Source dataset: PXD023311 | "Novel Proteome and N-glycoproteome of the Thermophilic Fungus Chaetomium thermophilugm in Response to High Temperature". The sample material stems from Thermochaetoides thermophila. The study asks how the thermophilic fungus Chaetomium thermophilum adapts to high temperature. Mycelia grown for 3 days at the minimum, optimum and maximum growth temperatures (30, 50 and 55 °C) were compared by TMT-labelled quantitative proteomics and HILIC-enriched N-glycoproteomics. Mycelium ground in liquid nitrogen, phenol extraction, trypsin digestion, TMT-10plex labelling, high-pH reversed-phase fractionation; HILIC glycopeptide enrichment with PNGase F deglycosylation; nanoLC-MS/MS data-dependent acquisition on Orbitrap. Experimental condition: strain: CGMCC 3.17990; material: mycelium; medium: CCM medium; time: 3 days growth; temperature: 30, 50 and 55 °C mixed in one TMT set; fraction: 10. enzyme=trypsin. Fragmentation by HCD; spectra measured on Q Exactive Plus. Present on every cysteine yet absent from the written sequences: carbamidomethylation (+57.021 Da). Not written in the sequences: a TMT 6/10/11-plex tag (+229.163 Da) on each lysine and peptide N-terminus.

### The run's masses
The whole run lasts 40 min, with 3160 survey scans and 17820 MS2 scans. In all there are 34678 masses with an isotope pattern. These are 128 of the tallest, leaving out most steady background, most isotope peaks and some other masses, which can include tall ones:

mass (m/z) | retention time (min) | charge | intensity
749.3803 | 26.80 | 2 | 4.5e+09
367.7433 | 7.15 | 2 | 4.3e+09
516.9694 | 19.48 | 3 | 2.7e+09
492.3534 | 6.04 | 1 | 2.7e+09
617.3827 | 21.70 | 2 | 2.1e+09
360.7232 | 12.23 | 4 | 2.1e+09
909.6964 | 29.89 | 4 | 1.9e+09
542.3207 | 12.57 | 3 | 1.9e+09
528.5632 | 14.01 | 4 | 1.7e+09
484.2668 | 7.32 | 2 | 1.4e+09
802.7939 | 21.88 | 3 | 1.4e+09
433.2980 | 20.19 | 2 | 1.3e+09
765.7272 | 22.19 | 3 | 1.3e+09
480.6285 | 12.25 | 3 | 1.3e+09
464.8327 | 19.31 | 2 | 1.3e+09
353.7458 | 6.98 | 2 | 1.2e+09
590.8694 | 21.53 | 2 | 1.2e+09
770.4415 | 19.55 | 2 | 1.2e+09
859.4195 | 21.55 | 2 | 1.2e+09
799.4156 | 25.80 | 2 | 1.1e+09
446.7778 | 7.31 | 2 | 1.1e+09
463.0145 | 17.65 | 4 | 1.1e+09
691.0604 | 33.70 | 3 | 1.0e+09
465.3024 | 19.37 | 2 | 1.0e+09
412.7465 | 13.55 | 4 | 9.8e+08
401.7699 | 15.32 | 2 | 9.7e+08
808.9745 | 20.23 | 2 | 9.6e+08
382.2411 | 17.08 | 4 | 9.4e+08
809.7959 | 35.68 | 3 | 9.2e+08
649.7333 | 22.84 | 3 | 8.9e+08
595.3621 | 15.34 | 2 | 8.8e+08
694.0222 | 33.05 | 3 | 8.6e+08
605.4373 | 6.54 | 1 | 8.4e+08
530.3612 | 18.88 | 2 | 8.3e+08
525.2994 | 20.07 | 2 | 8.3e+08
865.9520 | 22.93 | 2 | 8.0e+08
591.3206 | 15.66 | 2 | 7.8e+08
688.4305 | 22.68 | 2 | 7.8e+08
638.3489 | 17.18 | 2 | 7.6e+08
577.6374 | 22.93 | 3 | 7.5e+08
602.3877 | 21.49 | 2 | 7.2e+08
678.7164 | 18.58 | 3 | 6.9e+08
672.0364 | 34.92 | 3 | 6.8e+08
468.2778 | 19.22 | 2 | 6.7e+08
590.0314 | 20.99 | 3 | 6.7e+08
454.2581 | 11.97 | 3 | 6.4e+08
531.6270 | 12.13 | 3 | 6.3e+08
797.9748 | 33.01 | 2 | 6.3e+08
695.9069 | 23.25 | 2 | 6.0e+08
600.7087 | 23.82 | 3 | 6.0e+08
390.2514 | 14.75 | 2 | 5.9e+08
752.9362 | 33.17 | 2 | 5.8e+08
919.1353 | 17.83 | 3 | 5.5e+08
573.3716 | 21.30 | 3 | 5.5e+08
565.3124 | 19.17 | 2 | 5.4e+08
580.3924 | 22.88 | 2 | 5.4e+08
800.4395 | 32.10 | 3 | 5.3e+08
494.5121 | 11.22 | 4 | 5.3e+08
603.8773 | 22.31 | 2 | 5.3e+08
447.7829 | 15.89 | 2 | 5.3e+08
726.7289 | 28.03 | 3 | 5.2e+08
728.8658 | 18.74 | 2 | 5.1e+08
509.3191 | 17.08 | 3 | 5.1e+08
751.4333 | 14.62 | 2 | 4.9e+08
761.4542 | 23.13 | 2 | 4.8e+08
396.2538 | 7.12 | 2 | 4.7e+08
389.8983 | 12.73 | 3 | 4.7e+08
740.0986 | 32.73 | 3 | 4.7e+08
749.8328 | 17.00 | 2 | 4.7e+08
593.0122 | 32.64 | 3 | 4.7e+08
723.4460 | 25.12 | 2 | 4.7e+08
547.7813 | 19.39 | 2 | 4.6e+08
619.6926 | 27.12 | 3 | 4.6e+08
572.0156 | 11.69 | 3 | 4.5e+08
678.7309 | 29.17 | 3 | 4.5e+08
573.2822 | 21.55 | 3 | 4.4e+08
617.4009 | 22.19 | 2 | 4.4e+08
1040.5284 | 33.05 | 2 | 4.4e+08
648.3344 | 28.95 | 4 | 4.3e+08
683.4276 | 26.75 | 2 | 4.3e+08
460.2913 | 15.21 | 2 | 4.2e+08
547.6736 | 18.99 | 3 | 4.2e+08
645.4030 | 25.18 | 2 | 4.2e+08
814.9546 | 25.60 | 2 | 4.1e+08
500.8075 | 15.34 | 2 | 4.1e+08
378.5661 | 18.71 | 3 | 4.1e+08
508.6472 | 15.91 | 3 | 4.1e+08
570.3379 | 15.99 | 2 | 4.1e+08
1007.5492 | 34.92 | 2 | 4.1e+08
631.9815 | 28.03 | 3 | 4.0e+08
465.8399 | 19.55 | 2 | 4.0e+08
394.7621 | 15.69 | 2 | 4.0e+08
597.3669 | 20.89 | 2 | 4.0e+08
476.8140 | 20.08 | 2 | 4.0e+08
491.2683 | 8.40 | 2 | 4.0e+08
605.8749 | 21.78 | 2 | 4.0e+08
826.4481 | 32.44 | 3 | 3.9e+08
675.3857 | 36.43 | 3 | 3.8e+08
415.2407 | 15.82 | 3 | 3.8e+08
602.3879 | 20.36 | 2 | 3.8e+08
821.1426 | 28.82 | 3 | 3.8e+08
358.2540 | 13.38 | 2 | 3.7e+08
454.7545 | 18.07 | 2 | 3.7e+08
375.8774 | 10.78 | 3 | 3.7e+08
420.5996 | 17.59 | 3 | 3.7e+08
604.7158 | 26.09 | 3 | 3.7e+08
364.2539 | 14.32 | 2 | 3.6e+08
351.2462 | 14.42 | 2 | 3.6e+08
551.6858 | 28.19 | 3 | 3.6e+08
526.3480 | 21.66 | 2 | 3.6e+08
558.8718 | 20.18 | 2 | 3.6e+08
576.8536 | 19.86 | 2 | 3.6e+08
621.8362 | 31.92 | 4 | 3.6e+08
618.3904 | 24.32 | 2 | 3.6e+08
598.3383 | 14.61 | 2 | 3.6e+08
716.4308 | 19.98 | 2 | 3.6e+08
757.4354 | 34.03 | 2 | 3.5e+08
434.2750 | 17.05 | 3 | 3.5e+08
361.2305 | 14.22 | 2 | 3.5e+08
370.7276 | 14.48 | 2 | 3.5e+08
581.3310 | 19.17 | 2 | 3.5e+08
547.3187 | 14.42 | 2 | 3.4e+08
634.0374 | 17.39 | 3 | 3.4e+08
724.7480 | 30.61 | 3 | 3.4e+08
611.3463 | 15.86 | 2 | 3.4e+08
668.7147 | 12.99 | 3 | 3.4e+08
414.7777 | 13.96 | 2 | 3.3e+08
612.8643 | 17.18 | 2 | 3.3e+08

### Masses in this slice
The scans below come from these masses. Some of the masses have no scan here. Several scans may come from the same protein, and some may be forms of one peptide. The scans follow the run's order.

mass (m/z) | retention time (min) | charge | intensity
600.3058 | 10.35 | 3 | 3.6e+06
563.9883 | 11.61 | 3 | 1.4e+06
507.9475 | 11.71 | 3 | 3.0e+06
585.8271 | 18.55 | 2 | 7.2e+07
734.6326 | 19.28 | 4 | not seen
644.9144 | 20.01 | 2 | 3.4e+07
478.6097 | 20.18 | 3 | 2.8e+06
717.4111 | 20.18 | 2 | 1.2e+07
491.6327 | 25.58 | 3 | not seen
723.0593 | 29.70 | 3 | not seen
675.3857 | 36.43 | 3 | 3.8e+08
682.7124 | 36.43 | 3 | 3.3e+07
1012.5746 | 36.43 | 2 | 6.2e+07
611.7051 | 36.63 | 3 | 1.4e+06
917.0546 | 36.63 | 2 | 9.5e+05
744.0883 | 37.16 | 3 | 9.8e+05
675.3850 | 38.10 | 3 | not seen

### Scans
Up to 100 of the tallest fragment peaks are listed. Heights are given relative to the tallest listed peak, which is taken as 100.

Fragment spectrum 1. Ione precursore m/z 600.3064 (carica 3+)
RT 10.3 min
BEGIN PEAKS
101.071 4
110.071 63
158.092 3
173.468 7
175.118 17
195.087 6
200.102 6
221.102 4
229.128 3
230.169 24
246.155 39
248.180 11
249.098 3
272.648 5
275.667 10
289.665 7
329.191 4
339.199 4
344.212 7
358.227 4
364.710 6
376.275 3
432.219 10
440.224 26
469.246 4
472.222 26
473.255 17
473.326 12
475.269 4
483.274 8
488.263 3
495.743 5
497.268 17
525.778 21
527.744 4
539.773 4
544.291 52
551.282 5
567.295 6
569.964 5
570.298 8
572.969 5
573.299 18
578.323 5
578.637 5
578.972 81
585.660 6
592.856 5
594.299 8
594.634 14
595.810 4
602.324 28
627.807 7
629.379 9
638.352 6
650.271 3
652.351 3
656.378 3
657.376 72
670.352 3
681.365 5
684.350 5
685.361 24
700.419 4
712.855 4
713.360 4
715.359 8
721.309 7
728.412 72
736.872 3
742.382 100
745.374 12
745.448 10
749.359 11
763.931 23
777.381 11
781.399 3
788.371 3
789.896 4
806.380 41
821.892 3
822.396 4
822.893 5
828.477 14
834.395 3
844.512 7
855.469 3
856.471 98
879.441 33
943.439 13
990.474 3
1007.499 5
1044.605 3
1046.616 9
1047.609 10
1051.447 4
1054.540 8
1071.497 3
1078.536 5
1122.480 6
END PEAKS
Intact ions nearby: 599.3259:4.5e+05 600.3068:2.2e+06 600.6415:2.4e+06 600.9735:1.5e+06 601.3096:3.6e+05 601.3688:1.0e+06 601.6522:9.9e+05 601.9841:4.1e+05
ID: NEAIAQHGM[+15.9949]GLGEAR (confidence 0.99)
Fragment matches: y1 = 175.118, y2 = 246.155, y4 = 432.219, y6 = 602.324, y7 = 749.359, y8 = 806.380, y9 = 943.439, y9²⁺ = 472.222, y10 = 1071.497, b1 = 344.212, b2 = 473.255, b3 = 544.291, b4 = 657.376, b5 = 728.412, b6 = 856.471, b7²⁺ = 497.268, b8²⁺ = 525.778, b10²⁺ = 627.807, b11²⁺ = 684.350, b12²⁺ = 712.855, b13²⁺ = 777.381, y1-NH3 = 158.092, y2-NH3 = 229.128, y7-CH4SO = 685.361, y8-CH4SO = 742.382, y8-H2O = 788.371, y9-CH4SO = 879.441, y9-CH4SO²⁺ = 440.224, y10-CH4SO = 1007.499, y10-NH3²⁺ = 527.744, y11-CH4SO = 1078.536, b7-H2O²⁺ = 488.263, a4 = 629.379, a5 = 700.419, a6 = 828.477, p-CH4SO³⁺ = 578.972, p-H2O³⁺ = 594.299, p-NH3³⁺ = 594.634, int(HG) = 195.087, int(AQ) = 200.102, imm Q = 101.071, imm H = 110.071, tag ion = 230.169, b12²⁺ M+1 = 713.360

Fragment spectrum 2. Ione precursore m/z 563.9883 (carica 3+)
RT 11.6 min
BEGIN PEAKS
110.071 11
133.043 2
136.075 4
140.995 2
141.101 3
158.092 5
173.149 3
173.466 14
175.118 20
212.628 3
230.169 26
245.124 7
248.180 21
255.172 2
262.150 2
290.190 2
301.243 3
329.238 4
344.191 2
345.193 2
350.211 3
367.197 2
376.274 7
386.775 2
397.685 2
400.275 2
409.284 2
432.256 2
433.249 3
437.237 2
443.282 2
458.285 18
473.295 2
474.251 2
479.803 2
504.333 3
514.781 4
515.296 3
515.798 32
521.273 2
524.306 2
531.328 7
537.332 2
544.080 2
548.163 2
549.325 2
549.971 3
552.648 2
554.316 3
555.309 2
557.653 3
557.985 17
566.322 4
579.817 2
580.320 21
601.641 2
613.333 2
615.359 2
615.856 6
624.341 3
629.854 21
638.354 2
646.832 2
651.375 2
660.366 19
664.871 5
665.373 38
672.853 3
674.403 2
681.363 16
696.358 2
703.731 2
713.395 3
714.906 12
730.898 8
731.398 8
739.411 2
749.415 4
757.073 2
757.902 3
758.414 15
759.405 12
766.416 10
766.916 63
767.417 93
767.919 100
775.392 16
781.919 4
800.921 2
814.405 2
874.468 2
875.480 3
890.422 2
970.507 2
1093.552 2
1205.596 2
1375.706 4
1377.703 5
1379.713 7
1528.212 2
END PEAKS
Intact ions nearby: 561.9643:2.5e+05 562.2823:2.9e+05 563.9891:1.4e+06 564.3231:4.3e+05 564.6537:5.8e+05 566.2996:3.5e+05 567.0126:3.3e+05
ID: VNKDDEVAVSR (confidence 0.99)
Fragment matches: y1 = 175.118, y2 = 262.150, y4 = 432.256, y5 = 531.328, y6 = 660.366, y7 = 775.392, y8 = 890.422, y9²⁺ = 624.341, y10²⁺ = 681.363, b1 = 329.238, b2 = 443.282, b4²⁺ = 458.285, b5²⁺ = 515.798, b6²⁺ = 580.320, b7²⁺ = 629.854, b8²⁺ = 665.373, b9²⁺ = 714.906, y1-NH3 = 158.092, y2-NH3 = 245.124, y3-NH3 = 344.191, y10-NH3²⁺ = 672.853, b10-H2O²⁺ = 749.415, a1 = 301.243, p-H2O³⁺ = 557.985, tag ion = 230.169

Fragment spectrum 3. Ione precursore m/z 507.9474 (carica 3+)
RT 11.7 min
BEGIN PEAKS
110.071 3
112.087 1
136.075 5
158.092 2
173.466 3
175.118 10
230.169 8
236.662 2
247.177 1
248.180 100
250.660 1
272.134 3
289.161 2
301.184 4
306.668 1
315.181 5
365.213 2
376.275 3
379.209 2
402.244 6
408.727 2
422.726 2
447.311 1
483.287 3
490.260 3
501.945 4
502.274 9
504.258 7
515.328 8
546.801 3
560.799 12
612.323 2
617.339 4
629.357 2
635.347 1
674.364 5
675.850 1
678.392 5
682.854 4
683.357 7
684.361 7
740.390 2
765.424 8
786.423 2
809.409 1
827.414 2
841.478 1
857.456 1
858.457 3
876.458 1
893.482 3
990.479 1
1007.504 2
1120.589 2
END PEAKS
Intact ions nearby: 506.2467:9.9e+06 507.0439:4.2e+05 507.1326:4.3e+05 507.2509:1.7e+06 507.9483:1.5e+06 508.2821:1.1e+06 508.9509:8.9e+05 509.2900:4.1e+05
ID: RNEQSYLINR (confidence 0.99)
Fragment matches: y1 = 175.118, y2 = 289.161, y3 = 402.244, y4 = 515.328, y5 = 678.392, y6 = 765.424, y7 = 893.482, b2²⁺ = 250.660, b3 = 629.357, b3²⁺ = 315.181, b4²⁺ = 379.209, b5²⁺ = 422.726, b6 = 1007.504, b6²⁺ = 504.258, b7 = 1120.589, b7²⁺ = 560.799, b8²⁺ = 617.339, b9²⁺ = 674.364, y1-NH3 = 158.092, y2-NH3 = 272.134, y7-NH3 = 876.458, b2-NH3 = 483.287, b3-NH3 = 612.323, b3-NH3²⁺ = 306.668, b4-NH3 = 740.390, b5-NH3 = 827.414, b6-NH3 = 990.479, p-H2O³⁺ = 501.945, p-NH3³⁺ = 502.274, imm R-NH3 = 112.087, imm Y = 136.075, tag ion = 230.169

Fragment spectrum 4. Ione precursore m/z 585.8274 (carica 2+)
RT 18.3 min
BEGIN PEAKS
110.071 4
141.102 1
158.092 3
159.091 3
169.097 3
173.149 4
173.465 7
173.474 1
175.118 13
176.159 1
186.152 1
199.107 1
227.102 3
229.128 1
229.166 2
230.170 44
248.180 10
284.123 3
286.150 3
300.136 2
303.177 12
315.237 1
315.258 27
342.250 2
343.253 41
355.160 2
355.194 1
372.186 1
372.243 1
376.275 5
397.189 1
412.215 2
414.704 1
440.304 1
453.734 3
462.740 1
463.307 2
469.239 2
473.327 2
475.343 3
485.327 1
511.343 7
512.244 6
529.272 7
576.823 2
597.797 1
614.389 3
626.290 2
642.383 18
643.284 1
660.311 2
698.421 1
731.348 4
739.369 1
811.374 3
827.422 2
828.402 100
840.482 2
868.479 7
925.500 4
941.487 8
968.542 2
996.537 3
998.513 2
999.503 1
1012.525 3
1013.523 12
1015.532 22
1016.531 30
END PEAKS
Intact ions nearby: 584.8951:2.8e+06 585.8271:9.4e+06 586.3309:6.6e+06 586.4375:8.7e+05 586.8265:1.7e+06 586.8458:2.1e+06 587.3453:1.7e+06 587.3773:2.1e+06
ID: LPAMPEGAR (confidence 0.99)
Fragment matches: y1 = 175.118, y3 = 303.177, y5 = 529.272, y6 = 660.311, y7 = 731.348, y8 = 828.402, y8²⁺ = 414.704, b1 = 343.253, b2 = 440.304, b3 = 511.343, b4 = 642.383, b6 = 868.479, b7 = 925.500, b8 = 996.537, y1-NH3 = 158.092, y2-NH3 = 229.128, y3-NH3 = 286.150, y5-NH3 = 512.244, y6-NH3 = 643.284, y8-NH3 = 811.374, a1 = 315.258, a4 = 614.389, a6 = 840.482, a8 = 968.542, p-H2O²⁺ = 576.823, int(PA-CO) = 141.102, int(PA) = 169.097, int(PE-CO) = 199.107, int(PE) = 227.102, int(PEG) = 284.123, int(PAM) = 300.136, int(PEGA) = 355.160, int(PAMP) = 397.189, tag ion = 230.170

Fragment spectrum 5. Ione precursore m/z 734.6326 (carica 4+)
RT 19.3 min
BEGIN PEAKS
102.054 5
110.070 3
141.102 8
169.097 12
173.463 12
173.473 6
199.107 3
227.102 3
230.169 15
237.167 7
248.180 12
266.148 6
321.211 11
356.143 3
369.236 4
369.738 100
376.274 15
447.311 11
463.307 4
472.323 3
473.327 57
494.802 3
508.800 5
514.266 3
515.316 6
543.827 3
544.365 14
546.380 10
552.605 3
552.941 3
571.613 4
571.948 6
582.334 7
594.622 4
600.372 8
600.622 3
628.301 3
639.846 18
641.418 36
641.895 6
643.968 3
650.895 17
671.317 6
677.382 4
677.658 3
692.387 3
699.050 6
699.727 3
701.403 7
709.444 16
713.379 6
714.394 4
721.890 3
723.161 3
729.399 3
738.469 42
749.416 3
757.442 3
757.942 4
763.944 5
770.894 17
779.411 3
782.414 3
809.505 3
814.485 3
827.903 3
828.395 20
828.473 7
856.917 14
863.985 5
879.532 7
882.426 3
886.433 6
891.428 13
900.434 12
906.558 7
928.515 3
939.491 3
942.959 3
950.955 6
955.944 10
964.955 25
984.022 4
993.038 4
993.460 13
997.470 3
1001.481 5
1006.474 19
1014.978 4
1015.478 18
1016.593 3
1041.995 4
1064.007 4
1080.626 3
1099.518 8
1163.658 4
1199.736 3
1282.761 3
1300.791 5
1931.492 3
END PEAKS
ID: KYEHFDFDDGSETPAPPAPK (confidence 0.99)
Fragment matches: y1 = 376.274, y2 = 473.327, y2²⁺ = 237.167, y3 = 544.365, y4 = 641.418, y4²⁺ = 321.211, y5 = 738.469, y5²⁺ = 369.738, y6 = 809.505, y7 = 906.558, b3 = 879.532, b4 = 1016.593, b4²⁺ = 508.800, b5 = 1163.658, b5²⁺ = 582.334, b6²⁺ = 639.846, b7²⁺ = 713.379, b8²⁺ = 770.894, b8³⁺ = 514.266, b9³⁺ = 552.605, b10²⁺ = 856.917, b10³⁺ = 571.613, b11²⁺ = 900.434, b11³⁺ = 600.622, b12²⁺ = 964.955, b13²⁺ = 1015.478, b14²⁺ = 1064.007, b15²⁺ = 1099.518, b11-H2O²⁺ = 891.428, b12-H2O²⁺ = 955.944, b13-H2O²⁺ = 1006.474, int(PA-CO) = 141.102, int(PA) = 169.097, int(TP) = 199.107, int(PAP) = 266.148, imm E = 102.054, imm H = 110.070, tag ion = 230.169, b9³⁺ M+1 = 552.941, b10³⁺ M+1 = 571.948

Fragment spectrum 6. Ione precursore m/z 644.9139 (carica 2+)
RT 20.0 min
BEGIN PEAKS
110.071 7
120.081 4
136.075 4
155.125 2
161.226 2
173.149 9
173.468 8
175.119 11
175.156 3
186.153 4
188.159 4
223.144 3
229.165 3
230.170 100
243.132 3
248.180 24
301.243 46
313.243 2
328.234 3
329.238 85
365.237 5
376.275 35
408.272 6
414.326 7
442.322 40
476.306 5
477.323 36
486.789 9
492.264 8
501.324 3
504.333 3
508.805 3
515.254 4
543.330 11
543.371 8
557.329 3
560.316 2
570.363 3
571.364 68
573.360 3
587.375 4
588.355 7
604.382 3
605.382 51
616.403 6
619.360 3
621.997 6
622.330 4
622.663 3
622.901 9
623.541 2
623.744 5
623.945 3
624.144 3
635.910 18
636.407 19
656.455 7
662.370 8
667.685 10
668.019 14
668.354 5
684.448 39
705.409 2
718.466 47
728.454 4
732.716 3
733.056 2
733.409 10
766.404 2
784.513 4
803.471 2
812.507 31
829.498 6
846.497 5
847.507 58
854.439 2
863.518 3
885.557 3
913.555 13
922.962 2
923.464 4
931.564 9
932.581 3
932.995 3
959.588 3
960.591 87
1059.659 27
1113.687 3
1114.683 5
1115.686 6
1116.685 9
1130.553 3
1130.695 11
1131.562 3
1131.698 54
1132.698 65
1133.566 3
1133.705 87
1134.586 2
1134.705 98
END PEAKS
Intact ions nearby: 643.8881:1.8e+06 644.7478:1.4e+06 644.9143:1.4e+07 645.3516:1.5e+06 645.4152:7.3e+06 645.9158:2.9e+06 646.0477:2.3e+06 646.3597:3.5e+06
ID: VIEIQTK (confidence 0.99)
Fragment matches: y1 = 376.275, y2 = 477.323, y3 = 605.382, y4 = 718.466, y5 = 847.507, y6 = 960.591, b1 = 329.238, b2 = 442.322, b3 = 571.364, b4 = 684.448, b5 = 812.507, b6 = 913.555, y3-H2O = 587.375, y3-NH3 = 588.355, y5-H2O = 829.498, a1 = 301.243, a2 = 414.326, a3 = 543.371, a4 = 656.455, a5 = 784.513, a6 = 885.557, p-H2O²⁺ = 635.910, p-NH3²⁺ = 636.407, int(IE) = 243.132, tag ion = 230.170

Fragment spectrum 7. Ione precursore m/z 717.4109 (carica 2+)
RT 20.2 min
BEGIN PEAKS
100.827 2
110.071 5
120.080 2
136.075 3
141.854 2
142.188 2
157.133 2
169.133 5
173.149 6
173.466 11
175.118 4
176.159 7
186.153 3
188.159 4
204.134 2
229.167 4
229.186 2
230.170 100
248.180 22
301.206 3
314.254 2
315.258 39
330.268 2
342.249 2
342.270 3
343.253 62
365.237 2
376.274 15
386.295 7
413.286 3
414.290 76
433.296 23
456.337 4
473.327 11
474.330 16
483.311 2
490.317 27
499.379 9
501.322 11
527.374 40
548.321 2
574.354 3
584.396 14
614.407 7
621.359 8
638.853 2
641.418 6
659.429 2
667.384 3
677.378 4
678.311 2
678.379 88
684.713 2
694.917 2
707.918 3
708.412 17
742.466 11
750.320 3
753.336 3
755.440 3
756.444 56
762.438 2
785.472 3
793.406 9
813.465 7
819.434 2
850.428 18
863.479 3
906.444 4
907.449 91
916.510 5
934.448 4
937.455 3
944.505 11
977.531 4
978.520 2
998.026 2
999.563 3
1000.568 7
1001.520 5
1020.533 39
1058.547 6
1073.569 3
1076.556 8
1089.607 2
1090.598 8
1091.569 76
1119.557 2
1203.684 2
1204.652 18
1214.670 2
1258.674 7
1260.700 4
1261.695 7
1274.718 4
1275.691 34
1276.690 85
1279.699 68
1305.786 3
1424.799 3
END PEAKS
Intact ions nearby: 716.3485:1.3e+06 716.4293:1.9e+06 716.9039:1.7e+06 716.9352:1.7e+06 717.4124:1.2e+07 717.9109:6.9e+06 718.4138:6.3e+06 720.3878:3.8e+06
ID: IAIGGDGMGGK (confidence 0.99)
Fragment matches: y1 = 376.274, y2 = 433.296, y3 = 490.317, y4 = 621.359, y5 = 678.379, y6 = 793.406, y7 = 850.428, y8 = 907.449, y9 = 1020.533, y10 = 1091.569, b1 = 343.253, b2 = 414.290, b3 = 527.374, b4 = 584.396, b5 = 641.418, b6 = 756.444, b7 = 813.465, b8 = 944.505, b9 = 1001.520, b10 = 1058.547, a1 = 315.258, a2 = 386.295, a3 = 499.379, a8 = 916.510, p-H2O²⁺ = 708.412, tag ion = 230.170
Probably co-isolated: LLNTNVDGK/2 at m/z 716.43, with b2 = 456.337, y3 = 548.321, b5 = 785.472, b7 = 999.563, y8 = 1089.607

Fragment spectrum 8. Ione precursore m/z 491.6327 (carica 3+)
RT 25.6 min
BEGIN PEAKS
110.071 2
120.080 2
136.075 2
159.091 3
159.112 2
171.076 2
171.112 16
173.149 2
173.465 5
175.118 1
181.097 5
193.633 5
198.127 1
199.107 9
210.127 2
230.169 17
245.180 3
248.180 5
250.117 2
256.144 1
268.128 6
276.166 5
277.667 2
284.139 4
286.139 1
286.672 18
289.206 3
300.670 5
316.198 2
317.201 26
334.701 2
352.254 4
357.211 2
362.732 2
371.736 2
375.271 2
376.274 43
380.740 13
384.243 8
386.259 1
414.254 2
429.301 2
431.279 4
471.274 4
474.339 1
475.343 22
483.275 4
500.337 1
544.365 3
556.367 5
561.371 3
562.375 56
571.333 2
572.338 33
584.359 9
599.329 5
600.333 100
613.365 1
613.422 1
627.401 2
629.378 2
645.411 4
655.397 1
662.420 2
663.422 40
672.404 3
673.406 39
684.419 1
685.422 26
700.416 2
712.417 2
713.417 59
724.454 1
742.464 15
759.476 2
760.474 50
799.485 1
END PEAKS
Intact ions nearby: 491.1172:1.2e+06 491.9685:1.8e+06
ID: SPWLPTSVK (confidence 0.99)
Fragment matches: y1 = 376.274, y2 = 475.343, y3 = 562.375, y4 = 663.422, y5 = 760.474, y5²⁺ = 380.740, b1 = 317.201, b2 = 414.254, b3 = 600.333, b4 = 713.417, y3-H2O = 544.365, y4-H2O = 645.411, y5-H2O = 742.464, y5-H2O²⁺ = 371.736, a1 = 289.206, a2 = 386.259, a3 = 572.338, a4 = 685.422, int(PT-CO) = 171.112, int(PT-H2O) = 181.097, int(PT) = 199.107, int(PW-CO) = 256.144, int(PTS-H2O) = 268.128, int(PW) = 284.139, int(PTS) = 286.139, imm W = 159.091, tag ion = 230.169

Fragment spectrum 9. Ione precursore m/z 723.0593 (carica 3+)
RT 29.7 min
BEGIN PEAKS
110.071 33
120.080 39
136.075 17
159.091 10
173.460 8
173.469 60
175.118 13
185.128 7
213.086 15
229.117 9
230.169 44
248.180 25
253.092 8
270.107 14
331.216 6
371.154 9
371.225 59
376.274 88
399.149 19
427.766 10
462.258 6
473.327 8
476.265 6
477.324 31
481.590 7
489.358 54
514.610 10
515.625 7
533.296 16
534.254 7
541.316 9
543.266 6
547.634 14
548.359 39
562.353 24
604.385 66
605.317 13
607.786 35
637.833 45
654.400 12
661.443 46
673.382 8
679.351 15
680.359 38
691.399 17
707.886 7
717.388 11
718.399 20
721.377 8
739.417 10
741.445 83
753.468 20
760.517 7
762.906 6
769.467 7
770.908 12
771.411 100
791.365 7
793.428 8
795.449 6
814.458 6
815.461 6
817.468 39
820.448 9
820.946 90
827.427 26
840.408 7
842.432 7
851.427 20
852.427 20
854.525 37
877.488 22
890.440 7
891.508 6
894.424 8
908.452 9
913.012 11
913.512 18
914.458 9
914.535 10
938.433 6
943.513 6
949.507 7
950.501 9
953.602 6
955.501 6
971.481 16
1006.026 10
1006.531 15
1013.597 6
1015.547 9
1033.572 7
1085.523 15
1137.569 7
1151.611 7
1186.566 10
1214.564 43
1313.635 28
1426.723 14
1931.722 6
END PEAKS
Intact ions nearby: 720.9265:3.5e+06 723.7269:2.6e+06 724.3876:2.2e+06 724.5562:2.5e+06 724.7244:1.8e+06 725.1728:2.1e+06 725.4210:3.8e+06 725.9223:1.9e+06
ID: TMAFFSGNEVIHDLK (confidence 0.99)
Fragment matches: y1 = 376.274, y2 = 489.358, y3 = 604.385, y4 = 741.445, y4²⁺ = 371.225, y5 = 854.525, y5²⁺ = 427.766, y6 = 953.602, b1 = 331.216, b2 = 462.258, b3 = 533.296, b4 = 680.359, b5 = 827.427, b6 = 914.458, b7 = 971.481, b8 = 1085.523, b9 = 1214.564, b10 = 1313.635, b11 = 1426.723, a9 = 1186.566, imm H = 110.071, imm F = 120.080, tag ion = 230.169

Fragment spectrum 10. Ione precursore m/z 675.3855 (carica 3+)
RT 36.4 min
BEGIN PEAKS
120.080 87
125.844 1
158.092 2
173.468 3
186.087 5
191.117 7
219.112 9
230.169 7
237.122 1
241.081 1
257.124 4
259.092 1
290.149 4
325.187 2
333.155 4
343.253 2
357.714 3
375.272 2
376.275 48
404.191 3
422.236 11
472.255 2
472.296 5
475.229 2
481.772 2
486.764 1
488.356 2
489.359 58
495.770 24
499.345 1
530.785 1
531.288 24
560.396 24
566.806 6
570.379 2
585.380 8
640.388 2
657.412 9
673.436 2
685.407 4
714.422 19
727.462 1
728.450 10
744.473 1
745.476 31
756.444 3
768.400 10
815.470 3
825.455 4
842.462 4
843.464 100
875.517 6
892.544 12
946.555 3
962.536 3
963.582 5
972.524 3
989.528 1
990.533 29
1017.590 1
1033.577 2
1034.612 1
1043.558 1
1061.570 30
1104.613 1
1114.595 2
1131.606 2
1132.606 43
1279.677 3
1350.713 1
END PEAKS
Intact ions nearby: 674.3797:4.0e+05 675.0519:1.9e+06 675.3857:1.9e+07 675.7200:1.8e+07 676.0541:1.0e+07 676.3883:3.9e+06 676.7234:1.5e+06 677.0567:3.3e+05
ID: IELEEFAAFANALK (confidence 0.99)
Fragment matches: y1 = 376.275, y2 = 489.359, y3 = 560.396, y5 = 745.476, y6 = 892.544, y7 = 963.582, y8 = 1034.612, b1 = 343.253, b2 = 472.296, b3 = 585.380, b4 = 714.422, b5 = 843.464, b6 = 990.533, b7 = 1061.570, b8 = 1132.606, b9 = 1279.677, b10 = 1350.713, y4-NH3 = 657.412, y5-NH3 = 728.450, y6-NH3 = 875.517, y7-NH3 = 946.555, y8-NH3 = 1017.590, b5-H2O = 825.455, b6-H2O = 972.524, b7-H2O = 1043.558, b8-H2O = 1114.595, a5 = 815.470, a6 = 962.536, a7 = 1033.577, a8 = 1104.613, int(AN-CO) = 158.092, int(AN) = 186.087, int(FA-CO) = 191.117, int(FA) = 219.112, int(EE-H2O) = 241.081, int(ANA) = 257.124, int(EE) = 259.092, int(FAA) = 290.149, int(FAN) = 333.155, int(AFAN) = 404.191, imm F = 120.080, tag ion = 230.169

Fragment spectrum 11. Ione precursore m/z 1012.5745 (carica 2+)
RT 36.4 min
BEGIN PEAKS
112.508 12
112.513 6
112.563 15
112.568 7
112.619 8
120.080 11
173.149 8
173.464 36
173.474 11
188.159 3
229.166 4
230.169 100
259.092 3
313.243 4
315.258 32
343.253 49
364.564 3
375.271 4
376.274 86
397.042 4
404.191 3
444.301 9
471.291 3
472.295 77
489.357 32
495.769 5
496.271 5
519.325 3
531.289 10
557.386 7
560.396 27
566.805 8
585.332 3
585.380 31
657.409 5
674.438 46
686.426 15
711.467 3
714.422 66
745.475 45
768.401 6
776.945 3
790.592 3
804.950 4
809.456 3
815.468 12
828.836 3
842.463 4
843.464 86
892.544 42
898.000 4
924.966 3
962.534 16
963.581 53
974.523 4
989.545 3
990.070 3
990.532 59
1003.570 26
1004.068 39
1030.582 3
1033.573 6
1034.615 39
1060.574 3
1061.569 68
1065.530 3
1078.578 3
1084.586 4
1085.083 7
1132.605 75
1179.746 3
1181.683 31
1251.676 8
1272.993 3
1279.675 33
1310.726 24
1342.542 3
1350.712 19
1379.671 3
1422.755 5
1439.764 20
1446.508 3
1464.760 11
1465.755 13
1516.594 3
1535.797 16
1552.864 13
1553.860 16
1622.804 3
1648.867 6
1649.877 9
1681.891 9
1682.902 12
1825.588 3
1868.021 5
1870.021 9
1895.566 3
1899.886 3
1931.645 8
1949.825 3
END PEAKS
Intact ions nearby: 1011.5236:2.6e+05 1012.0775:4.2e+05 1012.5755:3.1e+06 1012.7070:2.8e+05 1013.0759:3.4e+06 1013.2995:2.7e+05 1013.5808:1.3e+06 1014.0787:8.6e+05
Same neutral mass as scan 10, at another charge and at about the same time. Recurring here: scan 10's b10, y1, y2, y3, y5, y6, y7 and y8.
ID: IELEEFAAFANALK (confidence 0.99)
Fragment matches: y1 = 376.274, y2 = 489.357, y3 = 560.396, y4 = 674.438, y5 = 745.475, y6 = 892.544, y7 = 963.581, y8 = 1034.615, y9 = 1181.683, y10 = 1310.726, y11 = 1439.764, y12 = 1552.864, y13 = 1681.891, b1 = 343.253, b2 = 472.295, b3 = 585.380, b4 = 714.422, b5 = 843.464, b6 = 990.532, b7 = 1061.569, b8 = 1132.605, b9 = 1279.675, b10 = 1350.712, b11 = 1464.760, b12 = 1535.797, b13 = 1648.867, y4-NH3 = 657.409, y11-NH3 = 1422.755, a1 = 315.258, a2 = 444.301, a3 = 557.386, a4 = 686.426, a5 = 815.468, a6 = 962.534, a7 = 1033.573, a9 = 1251.676, p-H2O²⁺ = 1003.570, p-NH3²⁺ = 1004.068, int(EE) = 259.092, int(AFAN) = 404.191, imm F = 120.080, tag ion = 230.169, b11 M+1 = 1465.755, y12 M+1 = 1553.860, b13 M+1 = 1649.877, y13 M+1 = 1682.902

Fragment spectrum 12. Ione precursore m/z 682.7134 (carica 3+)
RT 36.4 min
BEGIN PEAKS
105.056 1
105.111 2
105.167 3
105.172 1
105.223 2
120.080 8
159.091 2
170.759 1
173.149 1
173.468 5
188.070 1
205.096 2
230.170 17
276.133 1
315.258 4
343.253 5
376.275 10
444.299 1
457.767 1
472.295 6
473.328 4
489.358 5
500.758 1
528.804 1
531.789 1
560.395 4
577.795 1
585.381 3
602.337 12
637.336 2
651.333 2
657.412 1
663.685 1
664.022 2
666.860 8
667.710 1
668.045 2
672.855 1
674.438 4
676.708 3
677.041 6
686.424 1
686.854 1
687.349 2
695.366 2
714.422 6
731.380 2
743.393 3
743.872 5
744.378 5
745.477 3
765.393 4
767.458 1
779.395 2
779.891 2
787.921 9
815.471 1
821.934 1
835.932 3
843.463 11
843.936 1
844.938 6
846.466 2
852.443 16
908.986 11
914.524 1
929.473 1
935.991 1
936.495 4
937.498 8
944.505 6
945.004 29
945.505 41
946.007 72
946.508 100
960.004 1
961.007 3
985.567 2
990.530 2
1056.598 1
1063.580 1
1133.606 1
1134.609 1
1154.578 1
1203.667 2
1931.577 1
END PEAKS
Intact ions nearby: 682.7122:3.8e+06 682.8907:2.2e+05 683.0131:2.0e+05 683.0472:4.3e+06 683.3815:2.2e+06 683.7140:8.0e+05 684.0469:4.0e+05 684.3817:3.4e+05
ID: unassigned

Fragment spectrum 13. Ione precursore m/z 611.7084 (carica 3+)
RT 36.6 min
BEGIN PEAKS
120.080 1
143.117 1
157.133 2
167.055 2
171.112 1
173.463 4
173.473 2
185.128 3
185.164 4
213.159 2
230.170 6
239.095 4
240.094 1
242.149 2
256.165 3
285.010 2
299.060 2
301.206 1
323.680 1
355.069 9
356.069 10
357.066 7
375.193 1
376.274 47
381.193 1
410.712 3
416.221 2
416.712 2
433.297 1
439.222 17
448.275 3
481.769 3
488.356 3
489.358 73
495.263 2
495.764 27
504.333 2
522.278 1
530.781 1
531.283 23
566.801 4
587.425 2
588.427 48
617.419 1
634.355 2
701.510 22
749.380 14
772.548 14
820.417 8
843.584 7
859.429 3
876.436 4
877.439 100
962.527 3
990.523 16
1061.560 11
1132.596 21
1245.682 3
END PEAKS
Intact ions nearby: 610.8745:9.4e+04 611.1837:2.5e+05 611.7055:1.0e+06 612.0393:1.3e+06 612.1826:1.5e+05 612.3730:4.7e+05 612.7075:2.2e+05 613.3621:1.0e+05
ID: AFWDAGLAALVLK (confidence 0.90)
Fragment matches: y1 = 376.274, y2 = 489.358, y3 = 588.427, y4 = 701.510, y5 = 772.548, y6 = 843.584, b1 = 301.206, b2 = 448.275, b3 = 634.355, b4 = 749.380, b5 = 820.417, b6 = 877.439, b7 = 990.523, b8 = 1061.560, b9 = 1132.596, b10 = 1245.682, b6-H2O = 859.429, a7 = 962.527, int(GL-CO) = 143.117, int(LA-CO) = 157.133, int(GL) = 171.112, int(LA) = 185.128, int(LV-CO) = 185.164, int(LV) = 213.159, int(AGL) = 242.149, int(LAA) = 256.165, imm F = 120.080, tag ion = 230.170

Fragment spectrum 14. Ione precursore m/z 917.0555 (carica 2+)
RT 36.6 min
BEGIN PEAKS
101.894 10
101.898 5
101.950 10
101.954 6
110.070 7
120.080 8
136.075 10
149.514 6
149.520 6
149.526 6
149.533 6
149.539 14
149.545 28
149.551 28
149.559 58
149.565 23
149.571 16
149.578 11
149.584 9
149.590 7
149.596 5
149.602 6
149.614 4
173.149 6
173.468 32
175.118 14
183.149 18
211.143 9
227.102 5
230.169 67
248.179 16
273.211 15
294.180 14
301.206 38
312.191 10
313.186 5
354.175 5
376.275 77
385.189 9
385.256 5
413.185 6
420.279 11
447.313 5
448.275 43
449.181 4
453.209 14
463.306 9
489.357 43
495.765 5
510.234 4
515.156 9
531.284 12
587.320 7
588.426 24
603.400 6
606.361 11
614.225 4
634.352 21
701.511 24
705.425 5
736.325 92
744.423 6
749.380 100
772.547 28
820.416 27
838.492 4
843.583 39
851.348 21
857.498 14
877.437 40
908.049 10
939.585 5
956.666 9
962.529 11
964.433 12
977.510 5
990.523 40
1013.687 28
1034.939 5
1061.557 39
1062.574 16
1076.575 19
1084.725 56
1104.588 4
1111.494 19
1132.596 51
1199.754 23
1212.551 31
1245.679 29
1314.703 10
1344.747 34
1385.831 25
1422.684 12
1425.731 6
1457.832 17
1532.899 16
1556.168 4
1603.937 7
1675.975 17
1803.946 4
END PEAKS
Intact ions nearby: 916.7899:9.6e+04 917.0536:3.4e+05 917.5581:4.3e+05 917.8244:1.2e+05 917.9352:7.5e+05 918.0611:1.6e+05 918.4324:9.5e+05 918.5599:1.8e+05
Same neutral mass as scan 13, in a different charge state and at about the same time. The peaks in common include scan 13's b9, b10, y1, y2, y3, y4, y5 and y6.
ID: AFWDAGLAALVLK (confidence 0.99)
Fragment matches: y1 = 376.275, y2 = 489.357, y3 = 588.426, y4 = 701.511, y5 = 772.547, y6 = 843.583, y7 = 956.666, y8 = 1013.687, y9 = 1084.725, y10 = 1199.754, y11 = 1385.831, y12 = 1532.899, b1 = 301.206, b2 = 448.275, b3 = 634.352, b4 = 749.380, b5 = 820.416, b6 = 877.437, b7 = 990.523, b8 = 1061.557, b9 = 1132.596, b10 = 1245.679, b11 = 1344.747, b12 = 1457.832, a1 = 273.211, a2 = 420.279, a3 = 606.361, a7 = 962.529, p-H2O²⁺ = 908.049, int(AGLA) = 313.186, int(FWD) = 449.181, imm F = 120.080, tag ion = 230.169

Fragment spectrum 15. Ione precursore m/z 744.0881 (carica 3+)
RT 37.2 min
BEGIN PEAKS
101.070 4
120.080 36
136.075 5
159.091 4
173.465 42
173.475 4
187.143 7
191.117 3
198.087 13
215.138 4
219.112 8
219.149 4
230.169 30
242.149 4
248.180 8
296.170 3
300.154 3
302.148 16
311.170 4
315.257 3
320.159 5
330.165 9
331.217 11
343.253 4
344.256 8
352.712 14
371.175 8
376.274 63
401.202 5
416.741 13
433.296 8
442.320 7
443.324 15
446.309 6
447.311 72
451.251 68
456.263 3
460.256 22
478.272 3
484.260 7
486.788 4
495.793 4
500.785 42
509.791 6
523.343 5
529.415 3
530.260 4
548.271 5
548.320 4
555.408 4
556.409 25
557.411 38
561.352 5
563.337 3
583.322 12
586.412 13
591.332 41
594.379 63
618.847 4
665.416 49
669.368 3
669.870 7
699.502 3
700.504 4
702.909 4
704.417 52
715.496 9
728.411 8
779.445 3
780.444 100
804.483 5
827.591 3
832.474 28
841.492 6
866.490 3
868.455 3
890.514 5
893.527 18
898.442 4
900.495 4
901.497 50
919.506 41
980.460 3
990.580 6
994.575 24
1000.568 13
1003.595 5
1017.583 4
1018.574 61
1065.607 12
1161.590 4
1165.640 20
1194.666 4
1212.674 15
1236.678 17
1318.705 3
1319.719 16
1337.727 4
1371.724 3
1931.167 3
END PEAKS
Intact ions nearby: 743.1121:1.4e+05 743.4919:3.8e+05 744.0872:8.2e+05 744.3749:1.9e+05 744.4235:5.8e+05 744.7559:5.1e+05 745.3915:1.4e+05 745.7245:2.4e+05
ID: TPYLQSVFATIDAFAK (confidence 0.99)
Fragment matches: y1 = 376.274, y2 = 447.311, y3 = 594.379, y4 = 665.416, y5 = 780.444, y6 = 893.527, y7 = 994.575, y8 = 1065.607, y9 = 1212.674, b1 = 331.217, b3 = 591.332, b4 = 704.417, b5 = 832.474, b6 = 919.506, b7 = 1018.574, b8 = 1165.640, b9 = 1236.678, b10 = 1337.727, y9-H2O = 1194.666, b6-H2O = 901.497, b7-H2O = 1000.568, b10-H2O = 1319.719, a3 = 563.337, a5 = 804.483, a7 = 990.580, int(TI-CO) = 187.143, int(FA-CO) = 191.117, int(TI) = 215.138, int(FA) = 219.112, int(LQ) = 242.149, int(IDA) = 300.154, int(FAT-H2O) = 302.148, int(FAT) = 320.159, int(TID) = 330.165, int(ATID) = 401.202, imm Q = 101.070, imm F = 120.080, imm Y = 136.075, tag ion = 230.169

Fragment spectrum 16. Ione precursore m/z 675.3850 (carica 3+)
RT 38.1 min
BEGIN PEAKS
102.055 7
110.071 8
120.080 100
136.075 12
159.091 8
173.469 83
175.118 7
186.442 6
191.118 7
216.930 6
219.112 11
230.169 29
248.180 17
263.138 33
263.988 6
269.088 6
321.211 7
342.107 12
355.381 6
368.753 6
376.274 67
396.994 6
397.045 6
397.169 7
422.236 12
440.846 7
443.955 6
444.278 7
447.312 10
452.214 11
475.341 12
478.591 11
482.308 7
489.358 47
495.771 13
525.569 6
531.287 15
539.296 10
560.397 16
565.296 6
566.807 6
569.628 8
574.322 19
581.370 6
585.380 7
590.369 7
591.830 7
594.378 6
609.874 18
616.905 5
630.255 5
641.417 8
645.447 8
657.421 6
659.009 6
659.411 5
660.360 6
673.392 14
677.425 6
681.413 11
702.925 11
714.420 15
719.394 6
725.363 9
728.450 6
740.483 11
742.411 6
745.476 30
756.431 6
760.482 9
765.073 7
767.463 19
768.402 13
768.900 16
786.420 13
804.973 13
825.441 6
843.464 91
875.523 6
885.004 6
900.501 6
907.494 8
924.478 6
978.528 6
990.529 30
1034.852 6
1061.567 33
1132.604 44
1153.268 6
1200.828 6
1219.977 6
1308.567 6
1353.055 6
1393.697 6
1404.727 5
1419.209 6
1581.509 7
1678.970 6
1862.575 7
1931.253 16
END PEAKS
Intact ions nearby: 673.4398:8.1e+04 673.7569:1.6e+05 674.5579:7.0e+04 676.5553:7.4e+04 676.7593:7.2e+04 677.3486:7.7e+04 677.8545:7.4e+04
Same neutral mass as scan 11, at another charge, but 2 min later. Recurring here: scan 11's b5, b6, b7, b8, y1, y2, y3 and y5.
ID: IELEEFAAFANALK (confidence 0.99)
Fragment matches: y1 = 376.274, y2 = 489.358, y3 = 560.397, y5 = 745.476, b3 = 585.380, b4 = 714.420, b5 = 843.464, b6 = 990.529, b7 = 1061.567, b8 = 1132.604, y5-NH3 = 728.450, y6-NH3 = 875.523, imm E = 102.055, imm F = 120.080, tag ion = 230.169

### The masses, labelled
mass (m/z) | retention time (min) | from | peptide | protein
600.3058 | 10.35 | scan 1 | NEAIAQHGM[+15.9949]GLGEAR | Uncharacterized protein (G0S9T7)
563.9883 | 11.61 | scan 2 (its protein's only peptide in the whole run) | VNKDDEVAVSR | Serine/threonine-protein kinase Tel1 (G0S4S9) (rests on one peptide)
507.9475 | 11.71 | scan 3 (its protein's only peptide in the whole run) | RNEQSYLINR | Type 2C protein phosphatase-like protein (G0RY99) (rests on one peptide)
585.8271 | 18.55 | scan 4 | LPAMPEGAR | 1,3-beta-glucanosyltransferase (G0S6S8)
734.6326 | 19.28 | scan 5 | KYEHFDFDDGSETPAPPAPK | Uncharacterized protein (G0SBM1)
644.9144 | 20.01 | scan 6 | VIEIQTK | Uncharacterized protein (G0S9T7)
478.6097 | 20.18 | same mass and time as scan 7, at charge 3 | IAIGGDGMGGK | Uncharacterized protein (G0SBM1)
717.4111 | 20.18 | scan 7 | IAIGGDGMGGK | Uncharacterized protein (G0SBM1)
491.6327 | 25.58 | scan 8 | SPWLPTSVK | Uncharacterized protein (G0S9T7)
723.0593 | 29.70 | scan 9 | TMAFFSGNEVIHDLK | 1,3-beta-glucanosyltransferase (G0S6S8)
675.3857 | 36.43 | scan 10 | IELEEFAAFANALK | 1,3-beta-glucanosyltransferase (G0S6S8)
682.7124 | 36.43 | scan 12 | unlabelled | -
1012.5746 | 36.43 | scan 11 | IELEEFAAFANALK | 1,3-beta-glucanosyltransferase (G0S6S8)
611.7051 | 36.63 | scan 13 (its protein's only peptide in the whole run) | AFWDAGLAALVLK | Uncharacterized protein (G0S5N6) (rests on one peptide)
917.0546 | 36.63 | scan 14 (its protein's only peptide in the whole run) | AFWDAGLAALVLK | Uncharacterized protein (G0S5N6) (rests on one peptide)
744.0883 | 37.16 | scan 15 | TPYLQSVFATIDAFAK | 1,3-beta-glucanosyltransferase (G0S6S8)
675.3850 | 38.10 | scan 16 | IELEEFAAFANALK | 1,3-beta-glucanosyltransferase (G0S6S8)

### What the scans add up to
- Scans 1, 6 and 8: 3 peptides of Uncharacterized protein (CTHT_0047130, G0S9T7, Chaetomium thermophilum). These scans cover residues 173-181, 222-236 and 252-258 of its 350 residues.
- Scans 4, 9, 10, 11, 15 and 16: 4 peptides of 1,3-beta-glucanosyltransferase (CTHT_0035460, G0S6S8, Chaetomium thermophilum). These scans cover residues 136-151, 155-169, 324-337 and 371-379 of its 453 residues.
- Scans 5 and 7: 2 peptides of Uncharacterized protein (CTHT_0054070, G0SBM1, Chaetomium thermophilum). These scans cover residues 331-350 and 538-548 of its 582 residues.